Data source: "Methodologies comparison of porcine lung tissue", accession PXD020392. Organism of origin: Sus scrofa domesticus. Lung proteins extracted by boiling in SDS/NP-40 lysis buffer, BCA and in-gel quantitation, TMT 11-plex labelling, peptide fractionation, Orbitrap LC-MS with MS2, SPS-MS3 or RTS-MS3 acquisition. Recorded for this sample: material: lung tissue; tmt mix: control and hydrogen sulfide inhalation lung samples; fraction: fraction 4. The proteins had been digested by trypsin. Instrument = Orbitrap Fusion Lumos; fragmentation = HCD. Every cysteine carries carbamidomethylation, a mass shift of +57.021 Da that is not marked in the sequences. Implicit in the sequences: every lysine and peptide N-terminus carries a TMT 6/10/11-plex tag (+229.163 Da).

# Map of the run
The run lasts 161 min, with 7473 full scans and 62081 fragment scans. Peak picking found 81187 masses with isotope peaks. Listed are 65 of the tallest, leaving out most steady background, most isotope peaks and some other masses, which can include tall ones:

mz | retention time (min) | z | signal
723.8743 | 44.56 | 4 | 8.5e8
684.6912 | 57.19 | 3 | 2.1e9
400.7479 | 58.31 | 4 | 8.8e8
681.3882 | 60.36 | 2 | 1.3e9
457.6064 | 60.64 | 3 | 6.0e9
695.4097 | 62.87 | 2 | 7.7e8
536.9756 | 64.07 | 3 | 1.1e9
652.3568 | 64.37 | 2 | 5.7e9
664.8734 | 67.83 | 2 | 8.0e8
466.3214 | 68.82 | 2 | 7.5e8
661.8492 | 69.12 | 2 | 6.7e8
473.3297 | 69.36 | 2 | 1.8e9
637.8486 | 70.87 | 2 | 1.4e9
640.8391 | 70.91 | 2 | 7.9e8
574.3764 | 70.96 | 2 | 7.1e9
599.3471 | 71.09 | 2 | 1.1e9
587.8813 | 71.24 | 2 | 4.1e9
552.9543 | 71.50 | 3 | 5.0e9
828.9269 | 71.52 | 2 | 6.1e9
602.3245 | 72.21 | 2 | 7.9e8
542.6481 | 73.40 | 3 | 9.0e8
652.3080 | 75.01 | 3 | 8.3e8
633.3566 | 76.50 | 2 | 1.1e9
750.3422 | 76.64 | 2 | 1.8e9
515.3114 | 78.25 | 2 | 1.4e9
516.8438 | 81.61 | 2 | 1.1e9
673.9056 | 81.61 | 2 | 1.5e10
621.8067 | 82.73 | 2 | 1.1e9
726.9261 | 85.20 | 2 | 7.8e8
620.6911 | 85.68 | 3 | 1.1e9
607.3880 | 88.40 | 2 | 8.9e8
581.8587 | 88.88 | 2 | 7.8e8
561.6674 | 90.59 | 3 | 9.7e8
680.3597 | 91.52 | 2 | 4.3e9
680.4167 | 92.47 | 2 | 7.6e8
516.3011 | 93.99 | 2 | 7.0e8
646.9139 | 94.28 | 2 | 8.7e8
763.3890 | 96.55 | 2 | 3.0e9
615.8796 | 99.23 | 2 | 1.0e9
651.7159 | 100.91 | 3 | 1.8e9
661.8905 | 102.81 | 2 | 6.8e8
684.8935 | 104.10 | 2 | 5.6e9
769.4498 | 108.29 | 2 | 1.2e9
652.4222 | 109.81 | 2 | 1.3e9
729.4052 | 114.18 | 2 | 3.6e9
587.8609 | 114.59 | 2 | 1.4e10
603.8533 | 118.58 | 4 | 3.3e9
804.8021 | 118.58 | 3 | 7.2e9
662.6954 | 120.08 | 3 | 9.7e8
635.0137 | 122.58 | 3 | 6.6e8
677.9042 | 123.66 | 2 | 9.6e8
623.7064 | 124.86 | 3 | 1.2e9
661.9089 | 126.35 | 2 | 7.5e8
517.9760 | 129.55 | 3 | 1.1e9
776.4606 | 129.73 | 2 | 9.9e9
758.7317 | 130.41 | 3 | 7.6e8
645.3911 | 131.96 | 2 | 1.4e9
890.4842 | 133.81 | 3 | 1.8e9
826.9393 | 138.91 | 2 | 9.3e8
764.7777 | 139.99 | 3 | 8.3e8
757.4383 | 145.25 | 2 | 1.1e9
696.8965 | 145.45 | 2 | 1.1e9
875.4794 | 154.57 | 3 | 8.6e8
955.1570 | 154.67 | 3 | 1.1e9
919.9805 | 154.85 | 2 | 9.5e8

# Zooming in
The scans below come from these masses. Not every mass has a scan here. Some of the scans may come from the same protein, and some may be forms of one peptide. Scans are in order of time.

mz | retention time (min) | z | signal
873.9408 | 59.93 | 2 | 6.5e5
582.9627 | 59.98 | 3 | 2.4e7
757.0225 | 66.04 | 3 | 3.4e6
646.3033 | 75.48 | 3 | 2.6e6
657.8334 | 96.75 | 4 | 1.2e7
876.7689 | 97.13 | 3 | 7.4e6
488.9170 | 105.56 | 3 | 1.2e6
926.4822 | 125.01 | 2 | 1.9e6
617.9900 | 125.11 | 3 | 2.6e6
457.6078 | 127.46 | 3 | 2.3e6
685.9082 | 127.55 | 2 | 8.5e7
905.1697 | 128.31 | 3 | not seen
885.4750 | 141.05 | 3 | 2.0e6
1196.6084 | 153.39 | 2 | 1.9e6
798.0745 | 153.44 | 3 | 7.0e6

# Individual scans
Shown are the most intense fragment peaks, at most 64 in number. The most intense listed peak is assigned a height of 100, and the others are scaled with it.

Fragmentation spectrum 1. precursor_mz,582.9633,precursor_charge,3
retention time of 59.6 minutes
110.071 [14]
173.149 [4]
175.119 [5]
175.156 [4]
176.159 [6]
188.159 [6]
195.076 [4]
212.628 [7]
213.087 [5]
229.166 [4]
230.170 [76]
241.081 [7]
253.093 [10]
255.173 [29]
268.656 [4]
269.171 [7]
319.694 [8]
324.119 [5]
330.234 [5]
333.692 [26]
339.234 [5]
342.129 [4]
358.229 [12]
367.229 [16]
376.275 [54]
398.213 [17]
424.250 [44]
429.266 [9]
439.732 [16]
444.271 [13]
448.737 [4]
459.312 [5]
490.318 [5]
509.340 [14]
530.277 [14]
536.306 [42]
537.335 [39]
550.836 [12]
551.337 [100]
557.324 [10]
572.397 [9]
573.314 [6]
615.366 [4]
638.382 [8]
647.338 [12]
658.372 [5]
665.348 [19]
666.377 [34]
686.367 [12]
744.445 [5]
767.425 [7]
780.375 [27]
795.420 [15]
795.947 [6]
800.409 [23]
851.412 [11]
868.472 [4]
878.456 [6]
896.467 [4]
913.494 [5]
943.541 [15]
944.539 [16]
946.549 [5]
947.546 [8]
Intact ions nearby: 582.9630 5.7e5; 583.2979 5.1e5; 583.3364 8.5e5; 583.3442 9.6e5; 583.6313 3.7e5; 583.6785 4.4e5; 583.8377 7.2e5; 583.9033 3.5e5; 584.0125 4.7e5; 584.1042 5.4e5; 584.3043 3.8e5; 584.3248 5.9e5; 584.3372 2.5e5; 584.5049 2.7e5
Shortlist:
1) HGLEETADECK (prob. 99%)
From: Estradiol 17-beta-dehydrogenase 11 (A0A8D1YTF9)
Fragment annotation: intact tag at 230.170, y1 at 376.275, b2 at 424.250, y2 at 536.306, b3 at 537.335, b4 at 666.377, y4 at 780.375, b4^2 at 333.692, y3 at 665.348, b5^2 at 398.213, b1 at 367.229, b6-H2O^2 at 439.732, b5 at 795.420, immonium H at 110.071, a3 at 509.340, y3-H2O at 647.338, y5 at 851.412, a4 at 638.382, b2^2 at 212.628, b3^2 at 269.171, a5 at 767.425, b6-H2O at 878.456, a1 at 339.234, b6 at 896.467, b6^2 at 448.737, a6 at 868.472, y2^2 at 268.656

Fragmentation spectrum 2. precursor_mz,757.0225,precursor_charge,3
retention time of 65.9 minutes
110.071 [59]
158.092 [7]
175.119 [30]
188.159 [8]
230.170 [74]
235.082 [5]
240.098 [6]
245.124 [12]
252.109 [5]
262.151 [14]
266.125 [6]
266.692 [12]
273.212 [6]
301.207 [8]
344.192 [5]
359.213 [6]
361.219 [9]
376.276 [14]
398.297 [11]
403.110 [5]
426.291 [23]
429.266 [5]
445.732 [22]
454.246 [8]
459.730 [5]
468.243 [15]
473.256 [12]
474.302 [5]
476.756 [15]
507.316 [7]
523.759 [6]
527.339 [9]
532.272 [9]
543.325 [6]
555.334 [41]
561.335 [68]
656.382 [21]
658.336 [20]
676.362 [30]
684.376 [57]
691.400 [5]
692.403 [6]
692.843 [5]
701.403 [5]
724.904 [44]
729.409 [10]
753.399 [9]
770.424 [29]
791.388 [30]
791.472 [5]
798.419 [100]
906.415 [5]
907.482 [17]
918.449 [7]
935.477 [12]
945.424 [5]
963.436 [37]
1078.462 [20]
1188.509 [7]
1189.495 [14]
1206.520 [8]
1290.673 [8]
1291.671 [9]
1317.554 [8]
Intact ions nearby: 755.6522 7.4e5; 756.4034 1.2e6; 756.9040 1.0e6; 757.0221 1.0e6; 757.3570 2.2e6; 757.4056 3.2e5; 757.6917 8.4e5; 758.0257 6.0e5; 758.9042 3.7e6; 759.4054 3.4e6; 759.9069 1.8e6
Shortlist:
1) PVEENHQQDGDDDSLVSR (prob. 99%)
From: Nuclear pore complex protein Nup98-Nup96 (A0A480LXH8)
Fragment annotation: b5 at 798.419, intact tag at 230.170, y5 at 561.335, immonium H at 110.071, b4 at 684.376, b3 at 555.334, y9 at 963.436, y1 at 175.119, y6 at 676.362, y7 at 791.388, a5 at 770.424, b2 at 426.291, a4 at 656.382, y10 at 1078.462, a6 at 907.482, b6^2 at 468.243, y11-NH3 at 1189.495, y2 at 262.151, y2-NH3 at 245.124, b6 at 935.477, a2 at 398.297, b7^2 at 532.272, y3 at 361.219, a3 at 527.339, y11 at 1206.520, y12-NH3 at 1317.554, b6-NH3 at 918.449, y11-H2O at 1188.509, y1-NH3 at 158.092, y5-H2O at 543.325, b7-NH3^2 at 523.759, internal-HQ at 266.125, b6-NH3^2 at 459.730, internal-DGDD at 403.110, internal-NH at 252.109, y8 at 906.415, y9-H2O at 945.424, y3-NH3 at 344.192, y4 at 474.302

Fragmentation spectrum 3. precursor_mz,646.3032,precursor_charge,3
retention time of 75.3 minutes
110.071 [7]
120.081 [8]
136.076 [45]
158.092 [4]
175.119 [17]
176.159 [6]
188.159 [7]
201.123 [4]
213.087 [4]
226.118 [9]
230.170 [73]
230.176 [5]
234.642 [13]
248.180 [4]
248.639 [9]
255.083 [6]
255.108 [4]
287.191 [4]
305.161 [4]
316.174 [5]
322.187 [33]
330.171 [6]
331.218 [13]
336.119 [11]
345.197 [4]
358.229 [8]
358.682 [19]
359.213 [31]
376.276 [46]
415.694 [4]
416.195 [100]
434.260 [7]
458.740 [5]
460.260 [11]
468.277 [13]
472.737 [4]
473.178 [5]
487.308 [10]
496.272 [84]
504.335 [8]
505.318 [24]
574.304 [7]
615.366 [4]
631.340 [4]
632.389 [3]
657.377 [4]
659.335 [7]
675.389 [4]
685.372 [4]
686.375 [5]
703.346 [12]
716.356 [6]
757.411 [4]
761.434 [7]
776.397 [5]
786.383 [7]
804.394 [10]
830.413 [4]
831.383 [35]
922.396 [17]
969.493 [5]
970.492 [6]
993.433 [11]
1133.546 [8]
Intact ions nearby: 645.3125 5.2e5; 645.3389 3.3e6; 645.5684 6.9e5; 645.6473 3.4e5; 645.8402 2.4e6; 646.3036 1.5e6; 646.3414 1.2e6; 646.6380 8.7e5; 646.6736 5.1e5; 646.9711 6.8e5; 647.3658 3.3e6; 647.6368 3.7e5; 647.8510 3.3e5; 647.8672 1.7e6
Shortlist: unknown

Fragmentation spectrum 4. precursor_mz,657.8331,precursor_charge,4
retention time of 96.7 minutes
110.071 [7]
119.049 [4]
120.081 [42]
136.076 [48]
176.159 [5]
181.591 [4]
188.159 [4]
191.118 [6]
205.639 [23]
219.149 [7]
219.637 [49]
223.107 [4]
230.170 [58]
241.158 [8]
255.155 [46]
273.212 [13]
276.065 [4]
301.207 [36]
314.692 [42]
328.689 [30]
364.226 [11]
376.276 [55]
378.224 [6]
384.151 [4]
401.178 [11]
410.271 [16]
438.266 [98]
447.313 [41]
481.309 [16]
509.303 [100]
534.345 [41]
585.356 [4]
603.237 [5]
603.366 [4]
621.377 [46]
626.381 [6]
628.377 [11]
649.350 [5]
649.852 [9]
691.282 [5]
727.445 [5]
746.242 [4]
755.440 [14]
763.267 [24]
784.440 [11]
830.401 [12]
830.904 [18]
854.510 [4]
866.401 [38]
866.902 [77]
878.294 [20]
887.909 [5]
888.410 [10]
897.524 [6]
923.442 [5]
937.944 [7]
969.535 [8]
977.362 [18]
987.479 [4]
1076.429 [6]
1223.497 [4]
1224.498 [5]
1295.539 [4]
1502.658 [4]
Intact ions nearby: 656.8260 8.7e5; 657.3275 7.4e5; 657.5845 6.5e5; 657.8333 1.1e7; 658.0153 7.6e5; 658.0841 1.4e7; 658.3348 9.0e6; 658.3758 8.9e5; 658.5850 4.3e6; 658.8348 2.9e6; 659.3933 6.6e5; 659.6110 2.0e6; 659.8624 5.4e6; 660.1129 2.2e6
Shortlist:
1) AHAFVVDCSDREDIYSSAK (prob. 99%)
From: Estradiol 17-beta-dehydrogenase 11 (A0A8D1YTF9)
Fragment annotation: b3 at 509.303, b2 at 438.266, b13^2 13C at 866.902, intact tag at 230.170, y1 at 376.276, b2^2 at 219.637, immonium Y at 136.076, b3^2 at 255.155, y4 at 621.377, immonium F at 120.081, y3 at 534.345, y2 at 447.313, b13^2 at 866.401, b1 at 301.207, b4^2 at 328.689, y12^2 13C at 830.904, a2 at 410.271, a3 at 481.309, b5 at 755.440, a1 at 273.212, y12^2 at 830.401, y5 at 784.440, internal-DRE at 401.178, y13^2 13C at 888.410, b7 at 969.535, immonium H at 110.071, b5^2 at 378.224, y6 at 897.524, y13^2 at 887.909, a5 at 727.445, y9^2 at 649.350, b6 at 854.510, y4-H2O at 603.366, internal-DC at 276.065

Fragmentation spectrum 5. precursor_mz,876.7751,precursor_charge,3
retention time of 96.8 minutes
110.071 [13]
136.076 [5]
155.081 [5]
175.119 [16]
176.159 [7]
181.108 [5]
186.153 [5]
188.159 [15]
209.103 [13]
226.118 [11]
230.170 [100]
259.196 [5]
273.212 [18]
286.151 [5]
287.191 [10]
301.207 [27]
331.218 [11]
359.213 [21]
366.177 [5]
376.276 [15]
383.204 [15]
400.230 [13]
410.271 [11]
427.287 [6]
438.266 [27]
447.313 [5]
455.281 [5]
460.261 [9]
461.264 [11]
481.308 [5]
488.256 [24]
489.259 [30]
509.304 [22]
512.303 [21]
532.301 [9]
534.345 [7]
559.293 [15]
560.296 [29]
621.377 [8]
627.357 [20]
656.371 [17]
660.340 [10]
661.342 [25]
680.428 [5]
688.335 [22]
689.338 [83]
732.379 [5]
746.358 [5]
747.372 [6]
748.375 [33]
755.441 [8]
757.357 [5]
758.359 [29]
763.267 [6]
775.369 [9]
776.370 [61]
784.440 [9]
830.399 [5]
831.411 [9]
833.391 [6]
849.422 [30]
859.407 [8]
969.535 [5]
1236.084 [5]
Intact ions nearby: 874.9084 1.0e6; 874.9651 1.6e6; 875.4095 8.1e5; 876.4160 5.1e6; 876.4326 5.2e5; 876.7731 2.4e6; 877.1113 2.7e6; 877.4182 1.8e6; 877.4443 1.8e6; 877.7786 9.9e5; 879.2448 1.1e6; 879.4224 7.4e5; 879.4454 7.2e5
The same neutral mass as scan 4, in a different charge state and at about the same time. The peaks in common include scan 4's b5, b7, y1, y2, y3, y4, y5 and y12^2.
Shortlist:
1) AHAFVVDCSDREDIYSSAK (prob. 99%)
From: Estradiol 17-beta-dehydrogenase 11 (A0A8D1YTF9)
Fragment annotation: intact tag at 230.170, b2 at 438.266, b1 at 301.207, b3 at 509.304, a1 at 273.212, b4 at 656.371, y1 at 376.276, immonium H at 110.071, a2 at 410.271, y5 at 784.440, y4 at 621.377, b5 at 755.441, y3 at 534.345, a3 at 481.308, immonium Y at 136.076, y2 at 447.313, b7 at 969.535, y12^2 at 830.399

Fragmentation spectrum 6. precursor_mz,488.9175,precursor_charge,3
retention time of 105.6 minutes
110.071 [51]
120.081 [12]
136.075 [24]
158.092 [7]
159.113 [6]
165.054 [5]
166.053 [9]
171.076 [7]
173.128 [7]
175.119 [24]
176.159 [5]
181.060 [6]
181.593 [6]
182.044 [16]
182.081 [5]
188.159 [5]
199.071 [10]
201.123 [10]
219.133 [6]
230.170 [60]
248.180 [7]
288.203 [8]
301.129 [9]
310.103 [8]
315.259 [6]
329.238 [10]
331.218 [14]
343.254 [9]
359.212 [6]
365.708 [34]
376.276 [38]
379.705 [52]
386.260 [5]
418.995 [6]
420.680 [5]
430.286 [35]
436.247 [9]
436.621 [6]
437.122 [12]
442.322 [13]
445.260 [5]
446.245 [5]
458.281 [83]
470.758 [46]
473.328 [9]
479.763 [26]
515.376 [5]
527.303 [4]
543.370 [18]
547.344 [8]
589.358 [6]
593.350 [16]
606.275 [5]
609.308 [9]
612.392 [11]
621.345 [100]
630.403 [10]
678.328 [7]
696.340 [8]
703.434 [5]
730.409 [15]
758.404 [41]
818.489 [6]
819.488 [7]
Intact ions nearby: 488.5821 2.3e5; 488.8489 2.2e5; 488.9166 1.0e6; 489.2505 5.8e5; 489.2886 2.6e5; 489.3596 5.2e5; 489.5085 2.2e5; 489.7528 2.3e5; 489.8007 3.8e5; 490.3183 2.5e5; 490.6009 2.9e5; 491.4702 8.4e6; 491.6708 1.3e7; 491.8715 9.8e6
Shortlist: no reliable match

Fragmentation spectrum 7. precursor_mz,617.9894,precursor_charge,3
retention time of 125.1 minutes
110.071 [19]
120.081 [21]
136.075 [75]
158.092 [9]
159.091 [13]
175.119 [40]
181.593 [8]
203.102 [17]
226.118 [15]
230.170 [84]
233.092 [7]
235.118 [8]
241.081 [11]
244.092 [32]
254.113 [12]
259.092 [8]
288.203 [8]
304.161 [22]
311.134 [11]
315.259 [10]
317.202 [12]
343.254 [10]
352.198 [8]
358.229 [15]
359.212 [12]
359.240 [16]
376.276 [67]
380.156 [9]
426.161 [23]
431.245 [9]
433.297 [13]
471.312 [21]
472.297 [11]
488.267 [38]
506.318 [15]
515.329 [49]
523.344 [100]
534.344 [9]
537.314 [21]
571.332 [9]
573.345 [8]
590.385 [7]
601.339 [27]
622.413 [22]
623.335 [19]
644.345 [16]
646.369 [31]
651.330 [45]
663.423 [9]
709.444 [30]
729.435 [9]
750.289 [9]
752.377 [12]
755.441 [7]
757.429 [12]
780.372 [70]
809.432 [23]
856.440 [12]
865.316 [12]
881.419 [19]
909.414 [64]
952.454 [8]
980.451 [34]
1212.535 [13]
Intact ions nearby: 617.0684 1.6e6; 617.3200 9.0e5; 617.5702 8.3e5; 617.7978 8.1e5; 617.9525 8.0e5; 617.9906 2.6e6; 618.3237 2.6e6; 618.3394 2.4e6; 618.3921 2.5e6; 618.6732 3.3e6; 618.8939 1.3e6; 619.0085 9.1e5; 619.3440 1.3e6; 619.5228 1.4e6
Shortlist:
1) SNGYEEAYSVFK (prob. 99%)
From: Platelet-activating factor acetylhydrolase IB subunit alpha (PAFAH1B1, Q9GL51)
Fragment annotation: y2 at 523.344, intact tag at 230.170, immonium Y at 136.075, b5 at 780.372, y1 at 376.276, b6 at 909.414, b4 at 651.330, b3 at 488.267, b7 at 980.451, y4 at 709.444, y3 at 622.413, immonium F at 120.081, a4 at 623.335, a6 at 881.419, y2-NH3 at 506.318, b9-H2O at 1212.535, b1 at 317.202, a5 at 752.377, internal-EE-H2O at 241.081, b2 at 431.245, internal-EE at 259.092, a7 at 952.454

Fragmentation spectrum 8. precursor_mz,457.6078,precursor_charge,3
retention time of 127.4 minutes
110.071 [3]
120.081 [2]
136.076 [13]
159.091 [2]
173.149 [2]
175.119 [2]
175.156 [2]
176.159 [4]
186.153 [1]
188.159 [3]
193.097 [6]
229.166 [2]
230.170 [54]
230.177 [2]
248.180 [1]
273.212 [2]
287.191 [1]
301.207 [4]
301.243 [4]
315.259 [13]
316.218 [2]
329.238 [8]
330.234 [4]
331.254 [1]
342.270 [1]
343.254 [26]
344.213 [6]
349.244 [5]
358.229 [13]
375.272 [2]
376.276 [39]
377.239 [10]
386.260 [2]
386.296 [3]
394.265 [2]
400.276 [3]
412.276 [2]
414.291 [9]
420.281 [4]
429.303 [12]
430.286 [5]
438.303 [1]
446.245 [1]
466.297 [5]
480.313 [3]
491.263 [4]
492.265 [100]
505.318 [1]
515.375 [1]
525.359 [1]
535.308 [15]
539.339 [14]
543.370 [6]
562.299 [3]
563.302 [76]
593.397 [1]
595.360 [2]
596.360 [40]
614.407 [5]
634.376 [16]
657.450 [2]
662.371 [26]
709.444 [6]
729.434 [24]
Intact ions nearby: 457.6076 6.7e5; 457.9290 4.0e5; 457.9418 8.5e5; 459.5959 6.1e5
Shortlist:
1) FDAVIGYK (prob. 99%)
From: Estradiol 17-beta-dehydrogenase 11 (A0A8D1YTF9)
Fragment annotation: b2 at 492.265, b3 at 563.302, intact tag at 230.170, y3 at 596.360, y1 at 376.276, b4 at 662.371, a4 at 634.376, a3 at 535.308, y2 at 539.339, immonium Y at 136.076, b1 at 377.239, y4 at 709.444, a1 at 349.244, immonium F at 120.081

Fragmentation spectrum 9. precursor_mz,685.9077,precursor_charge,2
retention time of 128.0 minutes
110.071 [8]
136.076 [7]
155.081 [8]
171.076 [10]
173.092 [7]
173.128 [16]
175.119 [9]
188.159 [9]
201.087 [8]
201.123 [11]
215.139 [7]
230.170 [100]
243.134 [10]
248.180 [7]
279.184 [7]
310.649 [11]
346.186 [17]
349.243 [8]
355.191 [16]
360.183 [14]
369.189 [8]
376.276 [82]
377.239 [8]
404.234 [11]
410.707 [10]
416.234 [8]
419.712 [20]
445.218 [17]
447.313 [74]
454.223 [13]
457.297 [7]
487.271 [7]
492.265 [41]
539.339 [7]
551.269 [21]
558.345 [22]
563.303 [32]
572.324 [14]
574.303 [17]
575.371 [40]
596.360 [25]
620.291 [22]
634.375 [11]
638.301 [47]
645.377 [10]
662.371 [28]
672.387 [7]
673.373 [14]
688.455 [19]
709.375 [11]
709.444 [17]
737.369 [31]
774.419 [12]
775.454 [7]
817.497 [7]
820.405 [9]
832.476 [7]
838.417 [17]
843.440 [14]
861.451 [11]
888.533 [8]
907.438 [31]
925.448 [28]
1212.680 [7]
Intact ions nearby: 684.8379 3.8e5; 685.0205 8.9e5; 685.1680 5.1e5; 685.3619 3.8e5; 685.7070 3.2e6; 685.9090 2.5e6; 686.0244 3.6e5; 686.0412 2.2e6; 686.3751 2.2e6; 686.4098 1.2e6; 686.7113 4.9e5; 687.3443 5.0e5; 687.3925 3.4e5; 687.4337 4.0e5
Same neutral mass as scan 8, in a different charge state. Recurring here: that scan's b1, b2, b3, b4, y1, y2, y3 and y4.
Shortlist:
1) FDAVIGYK (prob. 99%)
From: Estradiol 17-beta-dehydrogenase 11 (A0A8D1YTF9)
Fragment annotation: intact tag at 230.170, y1 at 376.276, b2 at 492.265, b3 at 563.303, b4 at 662.371, y3 at 596.360, y4 at 709.444, a4 at 634.375, b1 at 377.239, a1 at 349.243, b5 at 775.454, b6 at 832.476, immonium Y at 136.076, y2 at 539.339
Further peaks fit a co-eluting peptide: SSM[Oxidation]SVTSLEAELQAK (3+), giving b2 at 404.234, y2 at 447.313, b3 at 551.269, y3 at 575.371, b4 at 638.301, y4 at 688.455, b5 at 737.369, y5 at 817.497, b6 at 838.417, y6 at 888.533, b7 at 925.448

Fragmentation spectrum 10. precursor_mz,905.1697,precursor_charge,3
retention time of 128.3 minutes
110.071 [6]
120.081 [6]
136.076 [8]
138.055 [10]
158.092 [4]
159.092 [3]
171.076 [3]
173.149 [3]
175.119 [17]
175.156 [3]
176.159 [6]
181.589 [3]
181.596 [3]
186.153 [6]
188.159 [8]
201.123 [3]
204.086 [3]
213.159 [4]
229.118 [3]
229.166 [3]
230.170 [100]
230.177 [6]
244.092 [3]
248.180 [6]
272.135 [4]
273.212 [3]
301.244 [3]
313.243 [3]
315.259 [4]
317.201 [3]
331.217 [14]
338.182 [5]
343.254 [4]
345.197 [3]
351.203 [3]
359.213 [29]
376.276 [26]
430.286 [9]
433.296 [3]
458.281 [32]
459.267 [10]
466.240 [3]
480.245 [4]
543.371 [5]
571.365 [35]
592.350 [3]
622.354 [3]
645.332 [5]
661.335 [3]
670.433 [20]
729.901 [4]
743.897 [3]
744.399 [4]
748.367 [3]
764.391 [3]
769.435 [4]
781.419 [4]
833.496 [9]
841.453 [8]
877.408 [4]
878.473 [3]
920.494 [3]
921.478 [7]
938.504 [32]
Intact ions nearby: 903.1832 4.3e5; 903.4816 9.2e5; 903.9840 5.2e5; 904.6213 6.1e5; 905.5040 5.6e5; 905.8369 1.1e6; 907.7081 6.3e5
Shortlist:
1) EVIVYLDDNQKPPVGEGLNR (prob. 99%)
From: Nuclear pore complex protein Nup98-Nup96 (A0A480LXH8)
Fragment annotation: intact tag at 230.170, b3 at 571.365, b2 at 458.281, y9 at 938.504, b1 at 359.213, b4 at 670.433, y1 at 175.119, a1 at 331.217, y4 at 459.267, a2 at 430.286, b5 at 833.496, immonium Y at 136.076, y8 at 841.453, y9-NH3 at 921.478, y6 at 645.332, a3 at 543.371, internal-PPVGE at 480.245, y1-NH3 at 158.092, internal-VI at 213.159, y2-NH3 at 272.135, y7 at 744.399, y12^2 at 769.435, internal-LD-CO at 201.123, internal-GEG at 244.092, y9-H2O at 920.494, internal-LD at 229.118, internal-PPVG at 351.203

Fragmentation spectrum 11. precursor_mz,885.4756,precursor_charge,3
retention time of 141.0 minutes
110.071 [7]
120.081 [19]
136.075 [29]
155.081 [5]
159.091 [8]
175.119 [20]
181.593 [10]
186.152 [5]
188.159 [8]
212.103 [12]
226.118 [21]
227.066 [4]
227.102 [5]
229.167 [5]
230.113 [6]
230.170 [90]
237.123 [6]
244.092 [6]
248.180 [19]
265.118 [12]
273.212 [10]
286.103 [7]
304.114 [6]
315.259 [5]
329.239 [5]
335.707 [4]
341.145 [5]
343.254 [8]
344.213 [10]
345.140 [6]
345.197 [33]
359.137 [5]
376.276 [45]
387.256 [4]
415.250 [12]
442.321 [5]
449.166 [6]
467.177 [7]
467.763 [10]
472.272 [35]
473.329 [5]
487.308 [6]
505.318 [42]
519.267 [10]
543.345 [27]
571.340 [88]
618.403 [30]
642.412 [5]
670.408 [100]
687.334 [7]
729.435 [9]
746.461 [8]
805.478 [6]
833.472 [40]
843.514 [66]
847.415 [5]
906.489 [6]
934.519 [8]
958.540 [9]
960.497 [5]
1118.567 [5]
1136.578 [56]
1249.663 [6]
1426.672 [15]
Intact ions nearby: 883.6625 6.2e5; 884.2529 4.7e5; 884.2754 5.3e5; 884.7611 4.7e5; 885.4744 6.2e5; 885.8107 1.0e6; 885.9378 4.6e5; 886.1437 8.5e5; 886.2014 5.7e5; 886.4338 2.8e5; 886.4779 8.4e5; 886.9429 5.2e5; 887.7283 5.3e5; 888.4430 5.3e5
Shortlist:
1) NAGVVYTSDLFATQDPQIEK (prob. 99%)
From: Estradiol 17-beta-dehydrogenase 11 (A0A8D1YTF9)
Fragment annotation: b5 at 670.408, intact tag at 230.170, b4 at 571.340, y5 at 843.514, b9 at 1136.578, y1 at 376.276, y2 at 505.318, b6 at 833.472, b3 at 472.272, y3 at 618.403, immonium Y at 136.075, a4 at 543.345, internal-PQ at 226.118, immonium F at 120.081, b2 at 415.250, internal-YT at 265.118, internal-TQ-H2O at 212.103, b1 at 344.213, y4-NH3 at 729.435, y6 at 958.540, b7 at 934.519, y4 at 746.461, internal-YTSD at 467.177, internal-TSD-H2O at 286.103, b10 at 1249.663, internal-YT-CO at 237.123, y2-H2O at 487.308, internal-TSD at 304.114, internal-TQ at 230.113, internal-TQD at 345.140, a6 at 805.478, internal-QD at 244.092, internal-QDP at 341.145, a5 at 642.412, b9-H2O at 1118.567, a2 at 387.256

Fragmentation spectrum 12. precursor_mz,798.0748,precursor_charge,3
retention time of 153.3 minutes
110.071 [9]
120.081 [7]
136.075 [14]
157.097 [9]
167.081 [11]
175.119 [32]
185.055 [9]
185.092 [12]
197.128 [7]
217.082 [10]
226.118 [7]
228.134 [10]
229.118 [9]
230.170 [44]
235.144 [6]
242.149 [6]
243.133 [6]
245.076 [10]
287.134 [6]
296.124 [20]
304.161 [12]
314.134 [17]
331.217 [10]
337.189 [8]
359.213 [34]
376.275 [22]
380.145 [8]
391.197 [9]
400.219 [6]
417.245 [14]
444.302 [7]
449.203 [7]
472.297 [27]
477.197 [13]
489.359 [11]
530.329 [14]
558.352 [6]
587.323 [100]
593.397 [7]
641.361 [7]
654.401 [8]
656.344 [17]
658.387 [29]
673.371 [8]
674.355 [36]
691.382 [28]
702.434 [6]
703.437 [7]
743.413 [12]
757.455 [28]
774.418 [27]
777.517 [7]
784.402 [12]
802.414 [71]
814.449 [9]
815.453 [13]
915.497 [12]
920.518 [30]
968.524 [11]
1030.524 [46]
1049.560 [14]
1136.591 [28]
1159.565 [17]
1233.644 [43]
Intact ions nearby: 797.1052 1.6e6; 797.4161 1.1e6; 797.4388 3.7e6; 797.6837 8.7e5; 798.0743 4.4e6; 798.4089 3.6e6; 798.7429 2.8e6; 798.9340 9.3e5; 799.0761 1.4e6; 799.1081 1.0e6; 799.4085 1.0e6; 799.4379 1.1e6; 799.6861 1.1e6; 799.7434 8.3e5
Shortlist:
1) ELDSQLDEPSEYVQILER (prob. 99%)
From: Nuclear pore complex protein Nup98-Nup96 (A0A480LXH8)
Fragment annotation: b3 at 587.323, b5 at 802.414, b7 at 1030.524, intact tag at 230.170, y10 at 1233.644, b4 at 674.355, b1 at 359.213, y1 at 175.119, y7 at 920.518, y5 at 658.387, y9 at 1136.591, y6 at 757.455, a5 at 774.418, b2 at 472.297, internal-EPS-H2O at 296.124, b8 at 1159.565, internal-EPS at 314.134, b4-H2O at 656.344, y8 at 1049.560, immonium Y at 136.075, y3 at 417.245, y4 at 530.329, internal-PSEY at 477.197, b6 at 915.497, b5-H2O at 784.402, internal-PS at 185.092, y2 at 304.161, internal-PS-H2O at 167.081, internal-VQ at 228.134, internal-DE at 245.076, internal-SE at 217.082, a1 at 331.217, internal-YVQ at 391.197, internal-LD at 229.118, internal-PS-CO at 157.097, internal-SEY at 380.145, a2 at 444.302, y5-NH3 at 641.361, internal-LE at 243.133, internal-QL at 242.149, y2-NH3 at 287.134, y3-NH3 at 400.219

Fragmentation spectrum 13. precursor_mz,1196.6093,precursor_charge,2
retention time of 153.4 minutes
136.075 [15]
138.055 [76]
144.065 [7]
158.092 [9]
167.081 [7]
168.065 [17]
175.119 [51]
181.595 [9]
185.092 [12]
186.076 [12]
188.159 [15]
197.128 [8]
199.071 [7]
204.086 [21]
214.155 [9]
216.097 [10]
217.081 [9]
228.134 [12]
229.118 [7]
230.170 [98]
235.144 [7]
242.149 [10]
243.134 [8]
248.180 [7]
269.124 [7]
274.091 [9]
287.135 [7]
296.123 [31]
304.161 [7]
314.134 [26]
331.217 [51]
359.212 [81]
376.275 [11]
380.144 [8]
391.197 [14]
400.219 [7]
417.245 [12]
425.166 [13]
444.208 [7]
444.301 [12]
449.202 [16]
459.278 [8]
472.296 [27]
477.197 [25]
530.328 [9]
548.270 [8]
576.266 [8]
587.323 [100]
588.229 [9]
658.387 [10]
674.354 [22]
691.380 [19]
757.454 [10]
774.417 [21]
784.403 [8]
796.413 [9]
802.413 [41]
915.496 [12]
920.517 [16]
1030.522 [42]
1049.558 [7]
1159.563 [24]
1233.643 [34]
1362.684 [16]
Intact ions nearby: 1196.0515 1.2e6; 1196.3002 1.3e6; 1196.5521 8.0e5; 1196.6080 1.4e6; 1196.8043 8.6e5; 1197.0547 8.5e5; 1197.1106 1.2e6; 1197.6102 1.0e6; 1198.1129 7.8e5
Same neutral mass as scan 12, in a different charge state and at about the same time. Recurring here: scan 12's y2, y3, y4, y5, y6, y7, y8 and y10.
Shortlist:
1) ELDSQLDEPSEYVQILER (prob. 99%)
From: Nuclear pore complex protein Nup98-Nup96 (A0A480LXH8)
Fragment annotation: b3 at 587.323, intact tag at 230.170, b1 at 359.212, a1 at 331.217, y1 at 175.119, b7 at 1030.522, b5 at 802.413, y10 at 1233.643, internal-EPS-H2O at 296.123, b2 at 472.296, internal-EPS at 314.134, internal-PSEY at 477.197, b8 at 1159.563, b4 at 674.354, a5 at 774.417, y7 at 920.517, y11 at 1362.684, immonium Y at 136.075, internal-YVQ at 391.197, y3 at 417.245, a2 at 444.301, internal-VQ at 228.134, b6 at 915.496, internal-PS at 185.092, internal-SQ at 216.097, y5 at 658.387, y6 at 757.454, internal-QL at 242.149, internal-QL-CO at 214.155, y4 at 530.328, internal-SE at 217.081, y1-NH3 at 158.092, internal-LE at 243.134, internal-SEY at 380.144, b5-H2O at 784.403, internal-PSEYV at 576.266, y3-NH3 at 400.219, y8 at 1049.558, internal-LD at 229.118, y2 at 304.161, internal-PS-H2O at 167.081, internal-LDSQ at 444.208, y2-NH3 at 287.135, internal-SE-H2O at 199.071

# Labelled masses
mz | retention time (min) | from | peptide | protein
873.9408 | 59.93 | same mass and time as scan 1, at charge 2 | HGLEETADECK | Estradiol 17-beta-dehydrogenase 11 (A0A8D1YTF9)
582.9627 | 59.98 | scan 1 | HGLEETADECK | Estradiol 17-beta-dehydrogenase 11 (A0A8D1YTF9)
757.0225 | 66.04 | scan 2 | PVEENHQQDGDDDSLVSR | Nuclear pore complex protein Nup98-Nup96 (A0A480LXH8)
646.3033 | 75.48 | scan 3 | unlabelled | -
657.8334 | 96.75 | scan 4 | AHAFVVDCSDREDIYSSAK | Estradiol 17-beta-dehydrogenase 11 (A0A8D1YTF9)
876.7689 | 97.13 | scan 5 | AHAFVVDCSDREDIYSSAK | Estradiol 17-beta-dehydrogenase 11 (A0A8D1YTF9)
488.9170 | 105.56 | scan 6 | unlabelled | -
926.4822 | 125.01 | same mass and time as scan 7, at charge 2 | SNGYEEAYSVFK | PAFAH1B1
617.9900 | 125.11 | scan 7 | SNGYEEAYSVFK | PAFAH1B1
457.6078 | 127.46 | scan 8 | FDAVIGYK | Estradiol 17-beta-dehydrogenase 11 (A0A8D1YTF9)
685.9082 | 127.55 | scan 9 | FDAVIGYK | Estradiol 17-beta-dehydrogenase 11 (A0A8D1YTF9)
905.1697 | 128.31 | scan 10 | EVIVYLDDNQKPPVGEGLNR | Nuclear pore complex protein Nup98-Nup96 (A0A480LXH8)
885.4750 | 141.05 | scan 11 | NAGVVYTSDLFATQDPQIEK | Estradiol 17-beta-dehydrogenase 11 (A0A8D1YTF9)
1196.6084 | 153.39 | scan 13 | ELDSQLDEPSEYVQILER | Nuclear pore complex protein Nup98-Nup96 (A0A480LXH8)
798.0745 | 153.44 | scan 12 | ELDSQLDEPSEYVQILER | Nuclear pore complex protein Nup98-Nup96 (A0A480LXH8)

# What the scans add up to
- Scans 1, 4, 5, 8, 9 and 11: 4 peptides of Estradiol 17-beta-dehydrogenase 11 (A0A8D1YTF9). These scans cover residues 98-108, 114-132, 147-166 and 316-323 of its 327 residues.
- Scans 2, 10, 12 and 13: 3 peptides of Nuclear pore complex protein Nup98-Nup96 (A0A480LXH8). These scans cover residues 640-657, 798-817 and 1285-1302 of its 1817 residues.